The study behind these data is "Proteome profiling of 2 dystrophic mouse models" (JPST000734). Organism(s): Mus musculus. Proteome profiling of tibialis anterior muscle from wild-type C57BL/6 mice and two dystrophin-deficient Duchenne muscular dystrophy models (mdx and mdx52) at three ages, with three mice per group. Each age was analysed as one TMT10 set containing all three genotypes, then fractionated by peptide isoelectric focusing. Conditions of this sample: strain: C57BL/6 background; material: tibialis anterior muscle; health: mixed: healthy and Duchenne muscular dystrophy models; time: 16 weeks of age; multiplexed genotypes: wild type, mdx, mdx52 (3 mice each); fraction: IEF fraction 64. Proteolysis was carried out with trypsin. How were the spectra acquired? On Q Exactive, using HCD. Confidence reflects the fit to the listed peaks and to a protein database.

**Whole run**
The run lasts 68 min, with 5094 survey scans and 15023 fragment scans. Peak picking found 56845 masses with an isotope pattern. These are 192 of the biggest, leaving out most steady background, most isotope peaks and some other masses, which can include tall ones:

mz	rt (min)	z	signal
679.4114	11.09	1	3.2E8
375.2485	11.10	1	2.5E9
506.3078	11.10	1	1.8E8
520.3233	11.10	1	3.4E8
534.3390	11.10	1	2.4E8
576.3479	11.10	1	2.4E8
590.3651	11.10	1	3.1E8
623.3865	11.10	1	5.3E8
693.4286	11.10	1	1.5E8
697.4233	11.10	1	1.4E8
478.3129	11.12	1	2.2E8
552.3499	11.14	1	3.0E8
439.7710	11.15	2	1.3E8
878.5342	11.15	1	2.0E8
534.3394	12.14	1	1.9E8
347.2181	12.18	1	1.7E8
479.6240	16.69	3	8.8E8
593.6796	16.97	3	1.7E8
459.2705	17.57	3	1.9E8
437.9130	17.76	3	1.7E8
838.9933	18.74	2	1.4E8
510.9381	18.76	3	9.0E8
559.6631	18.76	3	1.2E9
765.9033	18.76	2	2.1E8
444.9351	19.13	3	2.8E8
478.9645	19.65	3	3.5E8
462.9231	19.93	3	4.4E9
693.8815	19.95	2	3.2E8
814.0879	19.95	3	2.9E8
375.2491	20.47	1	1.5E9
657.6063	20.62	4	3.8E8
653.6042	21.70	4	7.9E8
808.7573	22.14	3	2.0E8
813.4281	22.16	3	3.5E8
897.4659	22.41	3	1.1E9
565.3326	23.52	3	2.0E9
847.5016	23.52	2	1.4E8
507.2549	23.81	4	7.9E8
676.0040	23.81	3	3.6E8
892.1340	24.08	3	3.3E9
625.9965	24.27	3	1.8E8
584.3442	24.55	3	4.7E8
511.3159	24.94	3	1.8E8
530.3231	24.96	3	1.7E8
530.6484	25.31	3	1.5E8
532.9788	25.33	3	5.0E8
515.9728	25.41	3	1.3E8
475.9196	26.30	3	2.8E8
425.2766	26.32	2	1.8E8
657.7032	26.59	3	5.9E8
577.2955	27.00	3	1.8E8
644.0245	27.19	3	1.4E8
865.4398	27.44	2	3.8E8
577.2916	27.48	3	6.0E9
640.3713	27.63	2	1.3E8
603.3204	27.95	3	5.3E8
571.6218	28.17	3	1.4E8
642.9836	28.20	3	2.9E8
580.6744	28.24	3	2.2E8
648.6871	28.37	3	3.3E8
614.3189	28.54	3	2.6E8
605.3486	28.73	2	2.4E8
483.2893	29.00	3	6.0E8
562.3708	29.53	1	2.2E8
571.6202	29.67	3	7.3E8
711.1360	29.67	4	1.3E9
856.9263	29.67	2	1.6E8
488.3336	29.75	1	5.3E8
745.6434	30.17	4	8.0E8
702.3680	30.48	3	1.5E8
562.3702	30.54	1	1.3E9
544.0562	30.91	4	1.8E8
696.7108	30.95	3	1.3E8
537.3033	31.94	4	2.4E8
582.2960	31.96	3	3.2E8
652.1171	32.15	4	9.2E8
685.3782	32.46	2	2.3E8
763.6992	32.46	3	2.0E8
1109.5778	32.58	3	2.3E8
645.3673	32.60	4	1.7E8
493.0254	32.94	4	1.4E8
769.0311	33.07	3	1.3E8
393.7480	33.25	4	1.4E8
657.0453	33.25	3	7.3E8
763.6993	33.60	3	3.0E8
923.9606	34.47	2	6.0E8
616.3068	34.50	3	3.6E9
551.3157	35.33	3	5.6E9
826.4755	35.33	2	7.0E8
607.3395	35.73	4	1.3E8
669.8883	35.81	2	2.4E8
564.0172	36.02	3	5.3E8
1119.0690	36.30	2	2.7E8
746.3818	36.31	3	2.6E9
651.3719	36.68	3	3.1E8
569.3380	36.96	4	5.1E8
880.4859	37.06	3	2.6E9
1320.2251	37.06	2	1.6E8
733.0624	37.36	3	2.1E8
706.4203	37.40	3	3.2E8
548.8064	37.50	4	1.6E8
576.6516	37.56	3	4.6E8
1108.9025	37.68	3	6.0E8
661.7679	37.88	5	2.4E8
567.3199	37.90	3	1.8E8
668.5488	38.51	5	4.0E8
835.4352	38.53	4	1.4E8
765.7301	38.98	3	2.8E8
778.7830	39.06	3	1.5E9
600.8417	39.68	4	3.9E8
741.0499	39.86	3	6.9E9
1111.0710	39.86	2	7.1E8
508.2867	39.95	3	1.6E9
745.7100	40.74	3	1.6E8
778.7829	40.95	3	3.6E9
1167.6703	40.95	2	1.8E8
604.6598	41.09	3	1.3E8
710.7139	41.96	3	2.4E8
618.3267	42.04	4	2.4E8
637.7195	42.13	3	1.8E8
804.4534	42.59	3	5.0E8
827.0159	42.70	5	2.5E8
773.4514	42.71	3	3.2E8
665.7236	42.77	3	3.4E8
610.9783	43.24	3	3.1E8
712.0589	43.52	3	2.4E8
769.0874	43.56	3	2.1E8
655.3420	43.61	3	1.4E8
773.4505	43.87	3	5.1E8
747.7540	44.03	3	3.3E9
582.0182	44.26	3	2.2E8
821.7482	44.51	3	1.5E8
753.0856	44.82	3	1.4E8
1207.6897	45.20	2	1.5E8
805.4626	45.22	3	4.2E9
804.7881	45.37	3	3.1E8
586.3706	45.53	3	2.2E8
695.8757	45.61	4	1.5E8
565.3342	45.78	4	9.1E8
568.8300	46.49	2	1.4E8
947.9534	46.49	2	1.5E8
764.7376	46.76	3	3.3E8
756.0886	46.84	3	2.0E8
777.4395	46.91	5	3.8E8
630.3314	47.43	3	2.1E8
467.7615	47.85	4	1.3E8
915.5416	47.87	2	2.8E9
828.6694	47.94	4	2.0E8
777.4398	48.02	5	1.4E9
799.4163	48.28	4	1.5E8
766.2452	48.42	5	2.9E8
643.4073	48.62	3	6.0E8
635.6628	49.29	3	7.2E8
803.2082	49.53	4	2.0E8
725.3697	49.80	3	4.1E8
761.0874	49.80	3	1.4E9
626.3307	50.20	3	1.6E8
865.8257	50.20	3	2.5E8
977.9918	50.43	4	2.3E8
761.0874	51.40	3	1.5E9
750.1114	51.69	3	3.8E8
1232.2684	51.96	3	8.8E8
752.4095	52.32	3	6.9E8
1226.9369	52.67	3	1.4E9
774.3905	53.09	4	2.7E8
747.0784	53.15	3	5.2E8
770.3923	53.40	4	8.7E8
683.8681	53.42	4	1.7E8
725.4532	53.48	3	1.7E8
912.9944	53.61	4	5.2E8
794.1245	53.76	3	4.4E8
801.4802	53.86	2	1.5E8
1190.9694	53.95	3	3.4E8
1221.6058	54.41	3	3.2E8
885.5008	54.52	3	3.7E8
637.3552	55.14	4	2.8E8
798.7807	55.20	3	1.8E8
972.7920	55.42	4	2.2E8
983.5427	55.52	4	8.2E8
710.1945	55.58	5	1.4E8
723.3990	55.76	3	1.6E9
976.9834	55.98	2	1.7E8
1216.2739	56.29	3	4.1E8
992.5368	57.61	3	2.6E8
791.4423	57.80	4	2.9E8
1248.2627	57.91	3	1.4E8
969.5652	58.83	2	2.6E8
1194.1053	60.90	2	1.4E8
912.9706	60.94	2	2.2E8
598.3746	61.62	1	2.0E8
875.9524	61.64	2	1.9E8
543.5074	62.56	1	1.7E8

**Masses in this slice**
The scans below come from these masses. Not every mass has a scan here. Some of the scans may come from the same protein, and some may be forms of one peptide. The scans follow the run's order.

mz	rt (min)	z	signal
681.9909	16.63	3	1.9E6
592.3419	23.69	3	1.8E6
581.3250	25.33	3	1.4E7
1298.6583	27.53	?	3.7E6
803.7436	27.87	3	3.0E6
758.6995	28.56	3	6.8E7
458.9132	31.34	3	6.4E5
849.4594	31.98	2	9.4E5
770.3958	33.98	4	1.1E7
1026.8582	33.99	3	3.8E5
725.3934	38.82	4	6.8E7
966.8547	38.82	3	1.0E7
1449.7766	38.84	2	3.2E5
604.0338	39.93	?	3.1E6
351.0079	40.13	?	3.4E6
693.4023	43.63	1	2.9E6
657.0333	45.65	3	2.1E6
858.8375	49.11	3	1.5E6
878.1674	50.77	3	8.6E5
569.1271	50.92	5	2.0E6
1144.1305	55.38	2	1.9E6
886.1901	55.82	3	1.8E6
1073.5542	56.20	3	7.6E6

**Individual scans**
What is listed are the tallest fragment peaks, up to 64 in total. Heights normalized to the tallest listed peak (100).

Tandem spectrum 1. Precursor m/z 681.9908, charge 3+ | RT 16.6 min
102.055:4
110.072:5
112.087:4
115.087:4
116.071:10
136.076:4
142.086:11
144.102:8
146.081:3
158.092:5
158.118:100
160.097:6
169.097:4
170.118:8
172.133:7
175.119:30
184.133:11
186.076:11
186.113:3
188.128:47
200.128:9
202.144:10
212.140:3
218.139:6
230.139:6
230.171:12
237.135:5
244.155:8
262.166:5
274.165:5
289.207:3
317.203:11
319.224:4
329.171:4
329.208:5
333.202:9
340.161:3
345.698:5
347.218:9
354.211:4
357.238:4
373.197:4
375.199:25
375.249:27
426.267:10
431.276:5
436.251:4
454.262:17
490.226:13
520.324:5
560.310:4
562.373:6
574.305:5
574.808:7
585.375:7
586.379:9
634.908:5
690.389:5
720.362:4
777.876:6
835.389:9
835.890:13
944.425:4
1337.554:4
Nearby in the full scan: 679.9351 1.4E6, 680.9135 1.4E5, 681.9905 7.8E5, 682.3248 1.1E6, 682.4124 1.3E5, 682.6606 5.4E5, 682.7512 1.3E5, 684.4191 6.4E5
Rank 1: (+229.16)-SHPRPAE(+14.02)EYEDDAER [40%]; else (+229.16)-SHPRPAEE(+14.02)YEDDAER [40%]
Matched peaks (best match):
y1: 175.119
y3: 375.199
y4: 490.226
y11: 1337.554
b1: 317.203
b2: 454.262
b4++: 354.211
b8++: 574.305
b10++: 720.362
b11++: 777.876
b12++: 835.389
y1-NH3: 158.092
b2-H2O: 436.251
b4-NH3: 690.389
b4-NH3++: 345.698
a1: 289.207
a2: 426.267
immonium E: 102.055
immonium H: 110.072
immonium R-NH3: 112.087
immonium Y: 136.076
intact tag: 230.171
b12++ M+1: 835.890

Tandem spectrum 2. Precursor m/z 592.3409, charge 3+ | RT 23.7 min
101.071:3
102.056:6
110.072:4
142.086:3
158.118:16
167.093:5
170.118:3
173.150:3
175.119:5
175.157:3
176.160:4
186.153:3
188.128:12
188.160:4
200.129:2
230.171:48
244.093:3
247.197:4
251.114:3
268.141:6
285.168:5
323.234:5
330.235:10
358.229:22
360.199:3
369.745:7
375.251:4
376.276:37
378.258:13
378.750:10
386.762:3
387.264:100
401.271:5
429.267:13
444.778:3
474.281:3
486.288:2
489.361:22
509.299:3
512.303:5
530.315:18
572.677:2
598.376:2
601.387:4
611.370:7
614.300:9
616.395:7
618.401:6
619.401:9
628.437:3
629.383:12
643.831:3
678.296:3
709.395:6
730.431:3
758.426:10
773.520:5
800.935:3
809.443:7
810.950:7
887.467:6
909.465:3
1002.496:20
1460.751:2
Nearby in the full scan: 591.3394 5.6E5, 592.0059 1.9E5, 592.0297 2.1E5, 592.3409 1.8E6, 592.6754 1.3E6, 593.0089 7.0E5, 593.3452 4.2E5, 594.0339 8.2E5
Rank 1: (+229.16)-QATVEEDQRIK(+229.16) [99%]
Matched peaks:
y1: 376.276
y2: 489.361
y3++: 323.234
y4: 773.520
y4++: 387.264
y5++: 444.778
y6++: 509.299
y10++: 709.395
b1: 358.229
b2: 429.267
b3: 530.315
b4: 629.383
b5: 758.426
b6: 887.467
b7: 1002.496
b9++: 643.831
y3-NH3: 628.437
y4-NH3++: 378.750
b3-H2O: 512.303
b4-H2O: 611.370
a1: 330.235
a2: 401.271
a4: 601.387
a5: 730.431
int(DQ): 244.093
int(QR): 285.168
immonium Q: 101.071
immonium E: 102.056
intact tag: 230.171

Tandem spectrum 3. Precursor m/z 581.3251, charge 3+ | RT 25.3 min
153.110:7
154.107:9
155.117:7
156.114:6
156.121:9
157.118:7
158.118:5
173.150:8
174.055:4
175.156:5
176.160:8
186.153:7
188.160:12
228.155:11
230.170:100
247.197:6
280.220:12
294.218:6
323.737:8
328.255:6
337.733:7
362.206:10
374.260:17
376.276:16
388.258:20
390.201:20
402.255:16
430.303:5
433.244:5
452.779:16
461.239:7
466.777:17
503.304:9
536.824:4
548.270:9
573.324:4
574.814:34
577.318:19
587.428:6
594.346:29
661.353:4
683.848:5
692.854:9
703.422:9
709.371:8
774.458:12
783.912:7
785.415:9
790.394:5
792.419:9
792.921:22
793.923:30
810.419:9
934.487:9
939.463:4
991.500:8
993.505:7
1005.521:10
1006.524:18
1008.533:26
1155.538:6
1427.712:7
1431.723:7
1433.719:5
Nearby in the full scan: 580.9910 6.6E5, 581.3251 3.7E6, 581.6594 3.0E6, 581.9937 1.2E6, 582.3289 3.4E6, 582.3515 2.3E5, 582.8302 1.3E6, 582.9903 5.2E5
Rank 1: (+229.16)-K(+229.16)SEETDW(+31.99)K(+229.16) [90%]
Matched peaks:
y1: 376.276
y2: 594.346
y3: 709.371
y4: 810.419
y5: 939.463
y7: 1155.538
b1: 587.428
b1++: 294.218
b2++: 337.733
b3++: 402.255
b4++: 466.777
b6++: 574.814
b7++: 683.848
y2-NH3: 577.318
intact tag: 230.170

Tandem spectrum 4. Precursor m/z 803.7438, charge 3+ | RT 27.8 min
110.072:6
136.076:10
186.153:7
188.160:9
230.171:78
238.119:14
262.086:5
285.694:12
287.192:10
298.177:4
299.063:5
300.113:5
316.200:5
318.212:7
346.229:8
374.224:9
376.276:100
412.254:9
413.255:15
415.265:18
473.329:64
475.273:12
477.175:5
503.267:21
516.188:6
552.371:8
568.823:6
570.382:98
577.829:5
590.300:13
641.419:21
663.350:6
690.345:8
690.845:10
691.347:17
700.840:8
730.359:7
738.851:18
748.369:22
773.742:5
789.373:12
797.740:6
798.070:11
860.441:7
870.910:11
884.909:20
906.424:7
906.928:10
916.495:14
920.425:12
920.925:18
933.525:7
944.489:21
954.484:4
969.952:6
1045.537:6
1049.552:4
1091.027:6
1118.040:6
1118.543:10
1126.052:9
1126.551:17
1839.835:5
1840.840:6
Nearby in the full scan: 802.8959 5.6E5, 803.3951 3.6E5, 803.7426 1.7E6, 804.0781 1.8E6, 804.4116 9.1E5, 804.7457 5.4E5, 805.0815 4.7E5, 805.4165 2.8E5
Rank 1: (+229.16)-GSESTGPVTC(+57.02)RDEYAPPK(+229.16) [99%]
Matched peaks:
y1: 376.276
y2: 473.329
y3: 570.382
y3++: 285.694
y4: 641.419
y6: 933.525
b1: 287.192
b2: 374.224
b3: 503.267
b4: 590.300
b5: 691.347
b6: 748.369
b8: 944.489
b9: 1045.537
b12++: 738.851
b14++: 884.909
b15: 1839.835
b15++: 920.425
y3-H2O: 552.371
y6-NH3: 916.495
b6-H2O: 730.359
a2: 346.229
a3: 475.273
a5: 663.350
precursor-H2O+++: 797.740
precursor-NH3+++: 798.070
int(TC(+57.02)): 262.086
int(PVT): 298.177
immonium Y: 136.076
intact tag: 230.171
b15++ M+1: 920.925
b15 M+1: 1840.840

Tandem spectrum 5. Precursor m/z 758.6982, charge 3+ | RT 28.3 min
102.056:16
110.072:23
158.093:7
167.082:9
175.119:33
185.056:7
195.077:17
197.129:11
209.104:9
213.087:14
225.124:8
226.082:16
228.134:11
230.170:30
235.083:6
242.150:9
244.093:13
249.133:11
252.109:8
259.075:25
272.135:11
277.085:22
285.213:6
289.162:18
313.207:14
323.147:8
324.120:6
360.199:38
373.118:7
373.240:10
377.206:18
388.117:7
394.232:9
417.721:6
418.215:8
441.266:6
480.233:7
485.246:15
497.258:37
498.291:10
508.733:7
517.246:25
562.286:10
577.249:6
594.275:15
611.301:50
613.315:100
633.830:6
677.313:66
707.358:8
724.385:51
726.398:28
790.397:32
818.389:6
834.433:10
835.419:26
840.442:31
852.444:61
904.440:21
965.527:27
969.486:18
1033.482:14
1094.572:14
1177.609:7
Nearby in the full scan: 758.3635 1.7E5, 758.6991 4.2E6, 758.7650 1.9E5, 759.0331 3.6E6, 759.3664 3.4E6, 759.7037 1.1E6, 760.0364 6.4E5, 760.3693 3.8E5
Rank 1: none found

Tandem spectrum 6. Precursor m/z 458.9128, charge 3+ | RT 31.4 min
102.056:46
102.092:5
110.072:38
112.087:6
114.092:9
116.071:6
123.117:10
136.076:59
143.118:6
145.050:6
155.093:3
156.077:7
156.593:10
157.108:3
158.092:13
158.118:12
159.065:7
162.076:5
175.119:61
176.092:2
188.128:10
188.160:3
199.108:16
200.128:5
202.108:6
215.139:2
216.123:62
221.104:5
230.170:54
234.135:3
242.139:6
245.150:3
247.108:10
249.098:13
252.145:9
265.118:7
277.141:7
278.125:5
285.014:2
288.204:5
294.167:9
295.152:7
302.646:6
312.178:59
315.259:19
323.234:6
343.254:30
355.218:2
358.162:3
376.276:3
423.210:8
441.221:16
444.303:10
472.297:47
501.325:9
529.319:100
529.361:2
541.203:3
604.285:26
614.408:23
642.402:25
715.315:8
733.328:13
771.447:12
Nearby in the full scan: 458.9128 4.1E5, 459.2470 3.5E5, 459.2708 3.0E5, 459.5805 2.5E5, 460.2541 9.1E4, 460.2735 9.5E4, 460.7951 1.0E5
Rank 1: (+229.16)-IEGLEYEHR [99%]
Matched peaks:
y1: 175.119
y2: 312.178
y2++: 156.593
y3: 441.221
y4: 604.285
y4++: 302.646
y5: 733.328
b1: 343.254
b2: 472.297
b3: 529.319
b4: 642.402
b5: 771.447
y1-H2O: 157.108
y1-NH3: 158.092
y2-H2O: 294.167
y2-NH3: 295.152
y3-H2O: 423.210
y5-H2O: 715.315
y5-H2O++: 358.162
a1: 315.259
a2: 444.303
a3: 501.325
a4: 614.408
immonium E: 102.056
immonium H: 110.072
immonium R-NH3: 112.087
immonium Y: 136.076
intact tag: 230.170

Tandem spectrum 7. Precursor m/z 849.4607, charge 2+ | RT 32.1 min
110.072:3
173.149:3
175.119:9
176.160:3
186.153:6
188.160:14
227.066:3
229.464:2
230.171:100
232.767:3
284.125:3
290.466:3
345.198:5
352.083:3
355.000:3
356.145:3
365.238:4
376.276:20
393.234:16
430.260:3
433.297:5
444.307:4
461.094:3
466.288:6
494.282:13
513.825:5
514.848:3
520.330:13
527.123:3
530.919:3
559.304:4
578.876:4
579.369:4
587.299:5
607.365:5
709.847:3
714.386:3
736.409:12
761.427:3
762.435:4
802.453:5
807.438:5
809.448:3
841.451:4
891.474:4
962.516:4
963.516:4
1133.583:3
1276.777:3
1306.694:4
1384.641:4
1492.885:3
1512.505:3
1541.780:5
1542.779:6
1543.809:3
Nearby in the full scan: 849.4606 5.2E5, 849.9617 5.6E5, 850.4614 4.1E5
Rank 1: (+229.16)-YTIEAENQSGK(+229.16) [99%]
Matched peaks:
y1: 376.276
y2: 433.297
y3: 520.330
y5: 762.435
y6: 891.474
y7: 962.516
b1: 393.234
b2: 494.282
b3: 607.365
b4: 736.409
a1: 365.238
a2: 466.288
a3: 579.369
intact tag: 230.171
y7 M+1: 963.516

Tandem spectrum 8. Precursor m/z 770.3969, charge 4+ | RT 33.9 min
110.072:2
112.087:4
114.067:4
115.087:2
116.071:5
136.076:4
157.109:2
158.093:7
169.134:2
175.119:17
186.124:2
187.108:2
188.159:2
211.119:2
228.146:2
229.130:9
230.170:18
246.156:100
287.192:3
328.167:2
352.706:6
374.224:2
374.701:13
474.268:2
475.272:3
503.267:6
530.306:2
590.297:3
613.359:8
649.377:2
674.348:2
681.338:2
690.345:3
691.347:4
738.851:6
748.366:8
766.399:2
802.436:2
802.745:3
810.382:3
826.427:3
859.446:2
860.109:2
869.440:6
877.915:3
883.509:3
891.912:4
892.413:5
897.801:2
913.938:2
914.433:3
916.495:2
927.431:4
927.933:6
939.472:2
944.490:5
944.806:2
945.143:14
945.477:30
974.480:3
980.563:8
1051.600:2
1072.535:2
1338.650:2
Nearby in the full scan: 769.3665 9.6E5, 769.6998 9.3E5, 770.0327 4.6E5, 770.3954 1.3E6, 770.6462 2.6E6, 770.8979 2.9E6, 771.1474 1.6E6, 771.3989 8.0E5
Against scan 4, this peptide measures about 669.35 Da heavier. Recurring here: scan 4's b1, b2, b3, b4, b5, b6, b8 and b12++.
Rank 1: (+229.16)-GSESTGPVTC(+57.02)RDE(+14.02)YAPPK(+229.16)AELDAR [90%]
Matched peaks:
y1: 175.119
y2: 246.156
y4: 474.268
y6: 674.348
y9++: 613.359
y13++: 859.446
b1: 287.192
b2: 374.224
b3: 503.267
b4: 590.297
b5: 691.347
b6: 748.366
b8: 944.490
b11++: 681.338
b12++: 738.851
b13++: 810.382
b14++: 891.912
b15++: 927.431
b22+++: 945.143
y1-H2O: 157.109
y1-NH3: 158.093
y2-H2O: 228.146
y2-NH3: 229.130
a3: 475.272
a8: 916.495
int(PK(+229.16)AELD): 883.509
immonium R-NH3: 112.087
immonium Y: 136.076
intact tag: 230.170
b14++ M+1: 892.413
b15++ M+1: 927.933
b22+++ M+1: 945.477

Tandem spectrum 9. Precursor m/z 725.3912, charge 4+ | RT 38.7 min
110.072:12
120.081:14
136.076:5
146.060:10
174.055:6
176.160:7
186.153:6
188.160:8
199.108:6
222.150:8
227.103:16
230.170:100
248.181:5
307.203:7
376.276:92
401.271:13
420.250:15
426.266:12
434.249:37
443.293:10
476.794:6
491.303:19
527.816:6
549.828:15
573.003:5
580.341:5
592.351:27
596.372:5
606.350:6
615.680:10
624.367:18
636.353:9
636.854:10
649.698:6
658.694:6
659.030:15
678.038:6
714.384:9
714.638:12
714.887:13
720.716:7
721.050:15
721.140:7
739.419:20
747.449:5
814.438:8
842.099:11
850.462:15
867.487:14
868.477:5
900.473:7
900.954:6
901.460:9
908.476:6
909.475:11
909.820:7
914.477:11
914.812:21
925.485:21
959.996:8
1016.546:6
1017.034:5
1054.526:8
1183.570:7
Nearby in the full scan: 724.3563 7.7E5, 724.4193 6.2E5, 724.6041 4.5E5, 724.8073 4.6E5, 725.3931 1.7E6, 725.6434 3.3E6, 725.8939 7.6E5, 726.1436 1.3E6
Rank 1: (+229.16)-GRPTPEITW(+3.99)SK(+229.16)EEGEFTDK(+229.16) [90%]
Matched peaks:
y1: 376.276
y2: 491.303
y3: 592.351
y4: 739.419
y6: 925.485
y7: 1054.526
y8: 1183.570
y10++: 814.438
y11++: 909.475
y12++: 959.996
y13++: 1016.546
b2: 443.293
b2++: 222.150
b6: 867.487
b6++: 434.249
b9++: 636.353
b12+++: 615.680
b13+++: 658.694
b15+++: 720.716
y11-H2O++: 900.473
y11-NH3++: 900.954
b2-NH3: 426.266
b4-NH3: 624.367
b6-NH3: 850.462
precursor-NH3++++: 721.140
int(PT): 199.108
int(PE): 227.103
immonium F: 120.081
intact tag: 230.170
b9++ M+1: 636.854
b15+++ M+1: 721.050
y11-NH3++ M+1: 901.460

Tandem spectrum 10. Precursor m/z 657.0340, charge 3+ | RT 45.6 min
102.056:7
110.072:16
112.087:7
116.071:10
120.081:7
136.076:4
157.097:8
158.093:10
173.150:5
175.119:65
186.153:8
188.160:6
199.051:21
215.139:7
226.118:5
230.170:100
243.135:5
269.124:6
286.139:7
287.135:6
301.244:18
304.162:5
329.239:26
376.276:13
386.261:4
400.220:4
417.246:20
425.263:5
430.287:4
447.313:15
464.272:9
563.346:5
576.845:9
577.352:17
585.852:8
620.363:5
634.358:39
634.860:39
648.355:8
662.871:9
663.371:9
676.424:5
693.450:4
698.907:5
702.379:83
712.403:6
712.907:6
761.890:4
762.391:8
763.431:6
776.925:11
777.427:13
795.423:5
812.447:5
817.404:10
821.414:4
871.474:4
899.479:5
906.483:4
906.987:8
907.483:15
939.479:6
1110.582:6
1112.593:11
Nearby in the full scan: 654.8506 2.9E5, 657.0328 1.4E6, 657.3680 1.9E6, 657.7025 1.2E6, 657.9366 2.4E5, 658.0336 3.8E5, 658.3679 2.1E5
Rank 1: (+229.16)-VTW(+31.99)FK(+229.16)DGVEIER [90%]
Matched peaks:
y1: 175.119
y2: 304.162
y3: 417.246
y6: 702.379
y7: 817.404
b1: 329.239
b2: 430.287
b3: 648.355
b4: 795.423
b5++: 576.845
b6++: 634.358
b7++: 662.871
b8++: 712.403
b9++: 776.925
y1-NH3: 158.093
y2-NH3: 287.135
y3-NH3: 400.220
y10-NH3++: 761.890
a1: 301.244
a3: 620.363
int(GV): 157.097
int(EI-CO): 215.139
int(EI): 243.135
int(GVE): 286.139
immonium E: 102.056
immonium R-NH3: 112.087
immonium F: 120.081
intact tag: 230.170
b6++ M+1: 634.860
b7++ M+1: 663.371
b8++ M+1: 712.907
b9++ M+1: 777.427

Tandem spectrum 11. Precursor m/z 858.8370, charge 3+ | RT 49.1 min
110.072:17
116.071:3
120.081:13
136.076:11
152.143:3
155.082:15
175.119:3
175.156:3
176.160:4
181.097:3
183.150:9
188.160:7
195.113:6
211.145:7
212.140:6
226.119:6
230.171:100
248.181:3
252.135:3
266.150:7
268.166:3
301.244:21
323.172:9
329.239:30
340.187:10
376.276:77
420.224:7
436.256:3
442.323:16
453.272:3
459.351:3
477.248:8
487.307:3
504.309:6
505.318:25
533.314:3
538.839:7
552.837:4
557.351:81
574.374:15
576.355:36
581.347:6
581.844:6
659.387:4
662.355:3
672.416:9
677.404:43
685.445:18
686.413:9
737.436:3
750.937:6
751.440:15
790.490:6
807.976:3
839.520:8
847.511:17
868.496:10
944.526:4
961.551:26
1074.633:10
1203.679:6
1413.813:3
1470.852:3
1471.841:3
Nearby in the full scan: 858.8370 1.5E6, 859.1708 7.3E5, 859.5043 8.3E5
Rank 1: VLDK(+229.16)PGPPAGPLEINGLTAEK(+229.16) [99%]
Matched peaks:
y1: 376.276
y2: 505.318
y3: 576.355
y4: 677.404
y5: 790.490
y6: 847.511
y7: 961.551
y8: 1074.633
y9: 1203.679
y11: 1413.813
y12: 1470.852
y15++: 868.496
b4: 685.445
b6: 839.520
b9++: 552.837
b10++: 581.347
b12++: 686.413
b13++: 750.937
y2-H2O: 487.307
y4-H2O: 659.387
y7-NH3: 944.526
int(PAG): 226.119
int(PGP): 252.135
int(PPA): 266.150
int(GPL): 268.166
int(GPPA): 323.172
int(PLE): 340.187
int(PGPPA): 420.224
int(PAGPL): 436.256
int(PLEI): 453.272
int(PGPPAG): 477.248
intact tag: 230.171
b10++ M+1: 581.844

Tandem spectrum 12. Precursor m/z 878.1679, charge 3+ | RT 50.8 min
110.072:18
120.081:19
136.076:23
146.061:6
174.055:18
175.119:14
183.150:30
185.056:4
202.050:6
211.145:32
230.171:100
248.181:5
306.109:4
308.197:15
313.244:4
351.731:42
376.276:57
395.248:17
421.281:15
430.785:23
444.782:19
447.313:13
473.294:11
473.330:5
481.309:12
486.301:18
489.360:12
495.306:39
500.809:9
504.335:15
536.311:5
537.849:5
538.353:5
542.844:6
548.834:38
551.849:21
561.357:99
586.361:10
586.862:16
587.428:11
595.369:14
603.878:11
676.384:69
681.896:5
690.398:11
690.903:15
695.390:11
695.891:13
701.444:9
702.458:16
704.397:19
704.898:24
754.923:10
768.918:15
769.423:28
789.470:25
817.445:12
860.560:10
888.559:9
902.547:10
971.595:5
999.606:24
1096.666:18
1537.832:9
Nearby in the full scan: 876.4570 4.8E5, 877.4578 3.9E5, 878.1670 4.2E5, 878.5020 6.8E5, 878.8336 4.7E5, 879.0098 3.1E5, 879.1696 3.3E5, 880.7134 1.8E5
Rank 1: (+229.16)-K(+229.16)DSVTLSW(+31.99)EPPLIDGGAK(+229.16) [90%]
Matched peaks:
y1: 376.276
y2: 447.313
y3: 504.335
y4: 561.357
y5: 676.384
y6: 789.470
y7: 902.547
y8: 999.606
y9: 1096.666
y9++: 548.834
b1: 587.428
b2: 702.458
b2++: 351.731
b3++: 395.248
b4: 888.559
b4++: 444.782
b5++: 495.306
b6++: 551.849
b7++: 595.369
b8++: 704.397
b9++: 768.918
b10++: 817.445
b5-H2O: 971.595
b5-H2O++: 486.301
b6-H2O++: 542.844
b7-H2O++: 586.361
b8-H2O++: 695.390
b8-NH3++: 695.891
a4: 860.560
int(PL-CO): 183.150
int(PL): 211.145
int(SW(+31.99)): 306.109
int(PPL): 308.197
int(PPLI): 421.281
int(PPLID): 536.311
intact tag: 230.171
b8++ M+1: 704.898

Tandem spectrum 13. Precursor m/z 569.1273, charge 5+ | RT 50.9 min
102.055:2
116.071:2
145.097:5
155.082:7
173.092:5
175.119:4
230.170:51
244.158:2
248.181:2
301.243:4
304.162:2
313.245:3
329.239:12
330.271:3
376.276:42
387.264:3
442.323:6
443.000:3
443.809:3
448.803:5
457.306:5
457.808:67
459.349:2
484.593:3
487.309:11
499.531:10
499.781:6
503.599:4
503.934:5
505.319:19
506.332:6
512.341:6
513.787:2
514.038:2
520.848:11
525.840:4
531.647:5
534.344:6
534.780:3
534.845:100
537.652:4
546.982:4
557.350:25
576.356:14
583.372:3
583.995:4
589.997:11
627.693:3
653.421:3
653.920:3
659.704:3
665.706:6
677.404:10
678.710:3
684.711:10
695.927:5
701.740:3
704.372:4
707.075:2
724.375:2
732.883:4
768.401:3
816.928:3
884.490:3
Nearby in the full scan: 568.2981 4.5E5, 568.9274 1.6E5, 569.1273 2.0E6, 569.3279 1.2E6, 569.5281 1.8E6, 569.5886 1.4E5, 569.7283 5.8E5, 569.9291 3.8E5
Relative to scan 11, this peptide measures about 267.11 Da heavier. Recurring here: scan 11's y1, y2, y3 and y4. Shifted by that mass, divided by the ion's charge: that scan's b13++ to 884.490.
Rank 1: (+229.16)-VLDK(+229.16)PGPPAGPLEINGLTAEK(+229.16) and a calcium ion in place of two protons (+37.947 Da), position not fixed by the fragments [90%]
Matched peaks:
y1: 376.276
y2: 505.319
y3: 576.356
y4: 677.404
b1: 329.239
b2: 442.323
b3: 557.350
b4++: 457.808
b5++: 506.332
b6++: 534.845
b7++: 583.372
b10++: 695.927
b13++: 884.490
y2-H2O: 487.309
y2-H2O++: 244.158
b4-H2O++: 448.803
b6-H2O++: 525.840
a1: 301.243
int(TA-CO): 145.097
int(PG): 155.082
int(TA): 173.092
int(K(+229.16)PG): 512.341
immonium E: 102.055
intact tag: 230.170

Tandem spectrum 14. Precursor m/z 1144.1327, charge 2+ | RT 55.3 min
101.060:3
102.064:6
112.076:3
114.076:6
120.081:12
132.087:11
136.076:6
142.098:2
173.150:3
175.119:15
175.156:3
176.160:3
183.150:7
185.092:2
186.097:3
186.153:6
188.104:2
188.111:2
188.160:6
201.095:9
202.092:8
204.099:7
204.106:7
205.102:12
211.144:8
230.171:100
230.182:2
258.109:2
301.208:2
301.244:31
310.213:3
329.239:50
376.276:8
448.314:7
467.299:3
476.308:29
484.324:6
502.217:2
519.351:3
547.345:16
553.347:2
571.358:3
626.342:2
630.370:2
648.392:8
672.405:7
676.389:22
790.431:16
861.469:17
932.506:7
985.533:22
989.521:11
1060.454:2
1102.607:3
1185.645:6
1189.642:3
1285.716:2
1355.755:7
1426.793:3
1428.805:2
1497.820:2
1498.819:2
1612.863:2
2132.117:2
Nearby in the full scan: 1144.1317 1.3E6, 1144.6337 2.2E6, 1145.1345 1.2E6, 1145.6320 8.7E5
Rank 1: (+229.16)-VFAENAAGLSLPSETSPLVR [99%]
Matched peaks:
y1: 175.119
y4: 484.324
y5: 571.358
y6: 672.405
y9: 985.533
y11: 1185.645
y13: 1355.755
y14: 1426.793
y15: 1497.820
b1: 329.239
b2: 476.308
b3: 547.345
b4: 676.389
b5: 790.431
b6: 861.469
b7: 932.506
b8: 989.521
b9: 1102.607
b10: 1189.642
y4-NH3: 467.299
y5-H2O: 553.347
a1: 301.244
a2: 448.314
a3: 519.351
a4: 648.392
int(LP-CO): 183.150
int(PS): 185.092
int(LP): 211.144
int(PLV): 310.213
int(PSETS): 502.217
immonium F: 120.081
intact tag: 230.171
y15 M+1: 1498.819

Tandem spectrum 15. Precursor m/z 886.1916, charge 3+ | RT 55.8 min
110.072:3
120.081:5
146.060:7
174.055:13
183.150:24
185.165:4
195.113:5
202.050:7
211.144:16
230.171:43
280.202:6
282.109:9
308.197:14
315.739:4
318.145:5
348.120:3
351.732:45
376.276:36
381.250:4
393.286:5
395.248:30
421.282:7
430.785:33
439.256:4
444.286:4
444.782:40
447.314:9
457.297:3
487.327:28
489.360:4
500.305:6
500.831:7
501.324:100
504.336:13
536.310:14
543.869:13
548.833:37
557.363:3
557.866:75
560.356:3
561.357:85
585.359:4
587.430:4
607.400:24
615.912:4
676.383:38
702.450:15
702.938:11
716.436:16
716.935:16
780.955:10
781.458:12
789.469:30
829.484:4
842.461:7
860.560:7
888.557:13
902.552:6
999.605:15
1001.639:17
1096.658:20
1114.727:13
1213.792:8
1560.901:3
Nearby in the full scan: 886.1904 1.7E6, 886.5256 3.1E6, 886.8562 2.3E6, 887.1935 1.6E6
Rank 1: (+229.16)-K(+229.16)DSVLLVW(+31.99)EPPIIDGGAK(+229.16) [90%]
Matched peaks:
y1: 376.276
y2: 447.314
y3: 504.336
y4: 561.357
y5: 676.383
y6: 789.469
y7: 902.552
y8: 999.605
y8++: 500.305
y9: 1096.658
y9++: 548.833
b1: 587.430
b2: 702.450
b2++: 351.732
b3++: 395.248
b4: 888.557
b4++: 444.782
b5: 1001.639
b5++: 501.324
b6: 1114.727
b6++: 557.866
b7: 1213.792
b7++: 607.400
b8++: 716.436
b9: 1560.901
b9++: 780.955
b10++: 829.484
a4: 860.560
int(PI-CO): 183.150
int(PP): 195.113
int(PI): 211.144
int(PPI): 308.197
int(VW(+31.99)): 318.145
int(W(+31.99)E): 348.120
int(PPII): 421.282
int(PIID): 439.256
int(PPIID): 536.310
intact tag: 230.171
b8++ M+1: 716.935
b9++ M+1: 781.458

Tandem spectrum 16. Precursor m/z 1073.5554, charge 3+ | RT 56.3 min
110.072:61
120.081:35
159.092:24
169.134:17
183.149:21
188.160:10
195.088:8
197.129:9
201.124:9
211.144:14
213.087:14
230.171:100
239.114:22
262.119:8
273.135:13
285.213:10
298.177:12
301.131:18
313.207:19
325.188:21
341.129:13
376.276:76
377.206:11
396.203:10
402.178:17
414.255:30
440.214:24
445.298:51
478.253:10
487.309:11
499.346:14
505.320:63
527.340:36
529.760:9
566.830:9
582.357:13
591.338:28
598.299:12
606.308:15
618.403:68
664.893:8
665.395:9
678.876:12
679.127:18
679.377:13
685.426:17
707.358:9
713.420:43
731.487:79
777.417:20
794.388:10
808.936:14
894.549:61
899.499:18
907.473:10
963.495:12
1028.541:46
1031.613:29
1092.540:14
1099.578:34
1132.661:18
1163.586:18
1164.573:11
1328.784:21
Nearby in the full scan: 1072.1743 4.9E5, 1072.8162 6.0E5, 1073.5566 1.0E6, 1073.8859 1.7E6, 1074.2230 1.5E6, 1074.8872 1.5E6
Rank 1: (+229.16)-M(+15.99)TLWWEAPLNDGC(+57.02)APVTHYIIEK(+229.16) [99%]
Matched peaks:
y1: 376.276
y2: 505.320
y3: 618.403
y4: 731.487
y5: 894.549
y6: 1031.613
y7: 1132.661
y7++: 566.830
y9: 1328.784
y9++: 664.893
y12++: 808.936
y16++: 1028.541
b1: 377.206
b2: 478.253
b3: 591.338
b4: 777.417
b5: 963.495
b6: 1092.540
b7: 1163.586
y2-H2O: 487.309
b2-CH4SO: 414.255
b3-CH4SO: 527.340
b4-CH4SO: 713.420
b5-CH4SO: 899.499
b7-CH4SO: 1099.578
int(PV-CO): 169.134
int(PL-CO): 183.149
int(PV): 197.129
int(VT): 201.124
int(PL): 211.144
int(TH): 239.114
int(HY-CO): 273.135
int(PVT): 298.177
int(HY): 301.131
int(PLN): 325.188
int(THY): 402.178
int(PLND): 440.214
int(PVTHY): 598.299
immonium H: 110.072
immonium W: 159.092
intact tag: 230.171
y9++ M+1: 665.395

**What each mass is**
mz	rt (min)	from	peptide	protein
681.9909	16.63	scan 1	(+229.16)-SHPRPAE(+14.02)EYEDDAER (site uncertain)	Ttn
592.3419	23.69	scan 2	(+229.16)-QATVEEDQRIK(+229.16)	Ttn
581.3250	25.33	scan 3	(+229.16)-K(+229.16)SEETDW(+31.99)K(+229.16)	Ttn
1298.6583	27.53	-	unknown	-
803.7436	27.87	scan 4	(+229.16)-GSESTGPVTC(+57.02)RDEYAPPK(+229.16)	Ttn
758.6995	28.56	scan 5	unknown	-
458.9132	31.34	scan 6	(+229.16)-IEGLEYEHR	Ttn
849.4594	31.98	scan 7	(+229.16)-YTIEAENQSGK(+229.16)	Ttn
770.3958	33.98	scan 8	(+229.16)-GSESTGPVTC(+57.02)RDE(+14.02)YAPPK(+229.16)AELDAR	Ttn
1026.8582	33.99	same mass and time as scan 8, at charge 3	(+229.16)-GSESTGPVTC(+57.02)RDE(+14.02)YAPPK(+229.16)AELDAR	Ttn
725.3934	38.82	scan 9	(+229.16)-GRPTPEITW(+3.99)SK(+229.16)EEGEFTDK(+229.16)	Ttn
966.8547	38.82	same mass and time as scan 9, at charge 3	(+229.16)-GRPTPEITW(+3.99)SK(+229.16)EEGEFTDK(+229.16)	Ttn
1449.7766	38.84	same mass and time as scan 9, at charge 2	(+229.16)-GRPTPEITW(+3.99)SK(+229.16)EEGEFTDK(+229.16)	Ttn
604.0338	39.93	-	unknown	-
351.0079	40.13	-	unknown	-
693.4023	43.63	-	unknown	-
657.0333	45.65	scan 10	(+229.16)-VTW(+31.99)FK(+229.16)DGVEIER	Ttn
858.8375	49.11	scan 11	VLDK(+229.16)PGPPAGPLEINGLTAEK(+229.16)	Ttn
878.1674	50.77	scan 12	(+229.16)-K(+229.16)DSVTLSW(+31.99)EPPLIDGGAK(+229.16)	Ttn
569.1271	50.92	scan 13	(+229.16)-VLDK(+229.16)PGPPAGPLEINGLTAEK(+229.16) and a calcium ion in place of two protons (+37.947 Da), position not fixed by the fragments	Ttn
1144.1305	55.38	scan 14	(+229.16)-VFAENAAGLSLPSETSPLVR	Ttn
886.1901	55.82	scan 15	(+229.16)-K(+229.16)DSVLLVW(+31.99)EPPIIDGGAK(+229.16)	Ttn
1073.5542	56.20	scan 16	(+229.16)-M(+15.99)TLWWEAPLNDGC(+57.02)APVTHYIIEK(+229.16)	Ttn

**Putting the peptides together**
- Scans 1, 2, 3, 4, 6, 7, 8, 9, 10, 11, 12, 13, 14, 15 and 16: 14 peptides of Titin (Ttn, A2ASS6). These scans cover residues 25839-25857, 25918-25935, 27001-27018, 27668-27688, 27846-27865, 27913-27920, 29779-29790, 29858-29880, 30817-30840, 31304-31314, 31786-31794, 33770-33780 and 34081-34095 of its 35213 residues.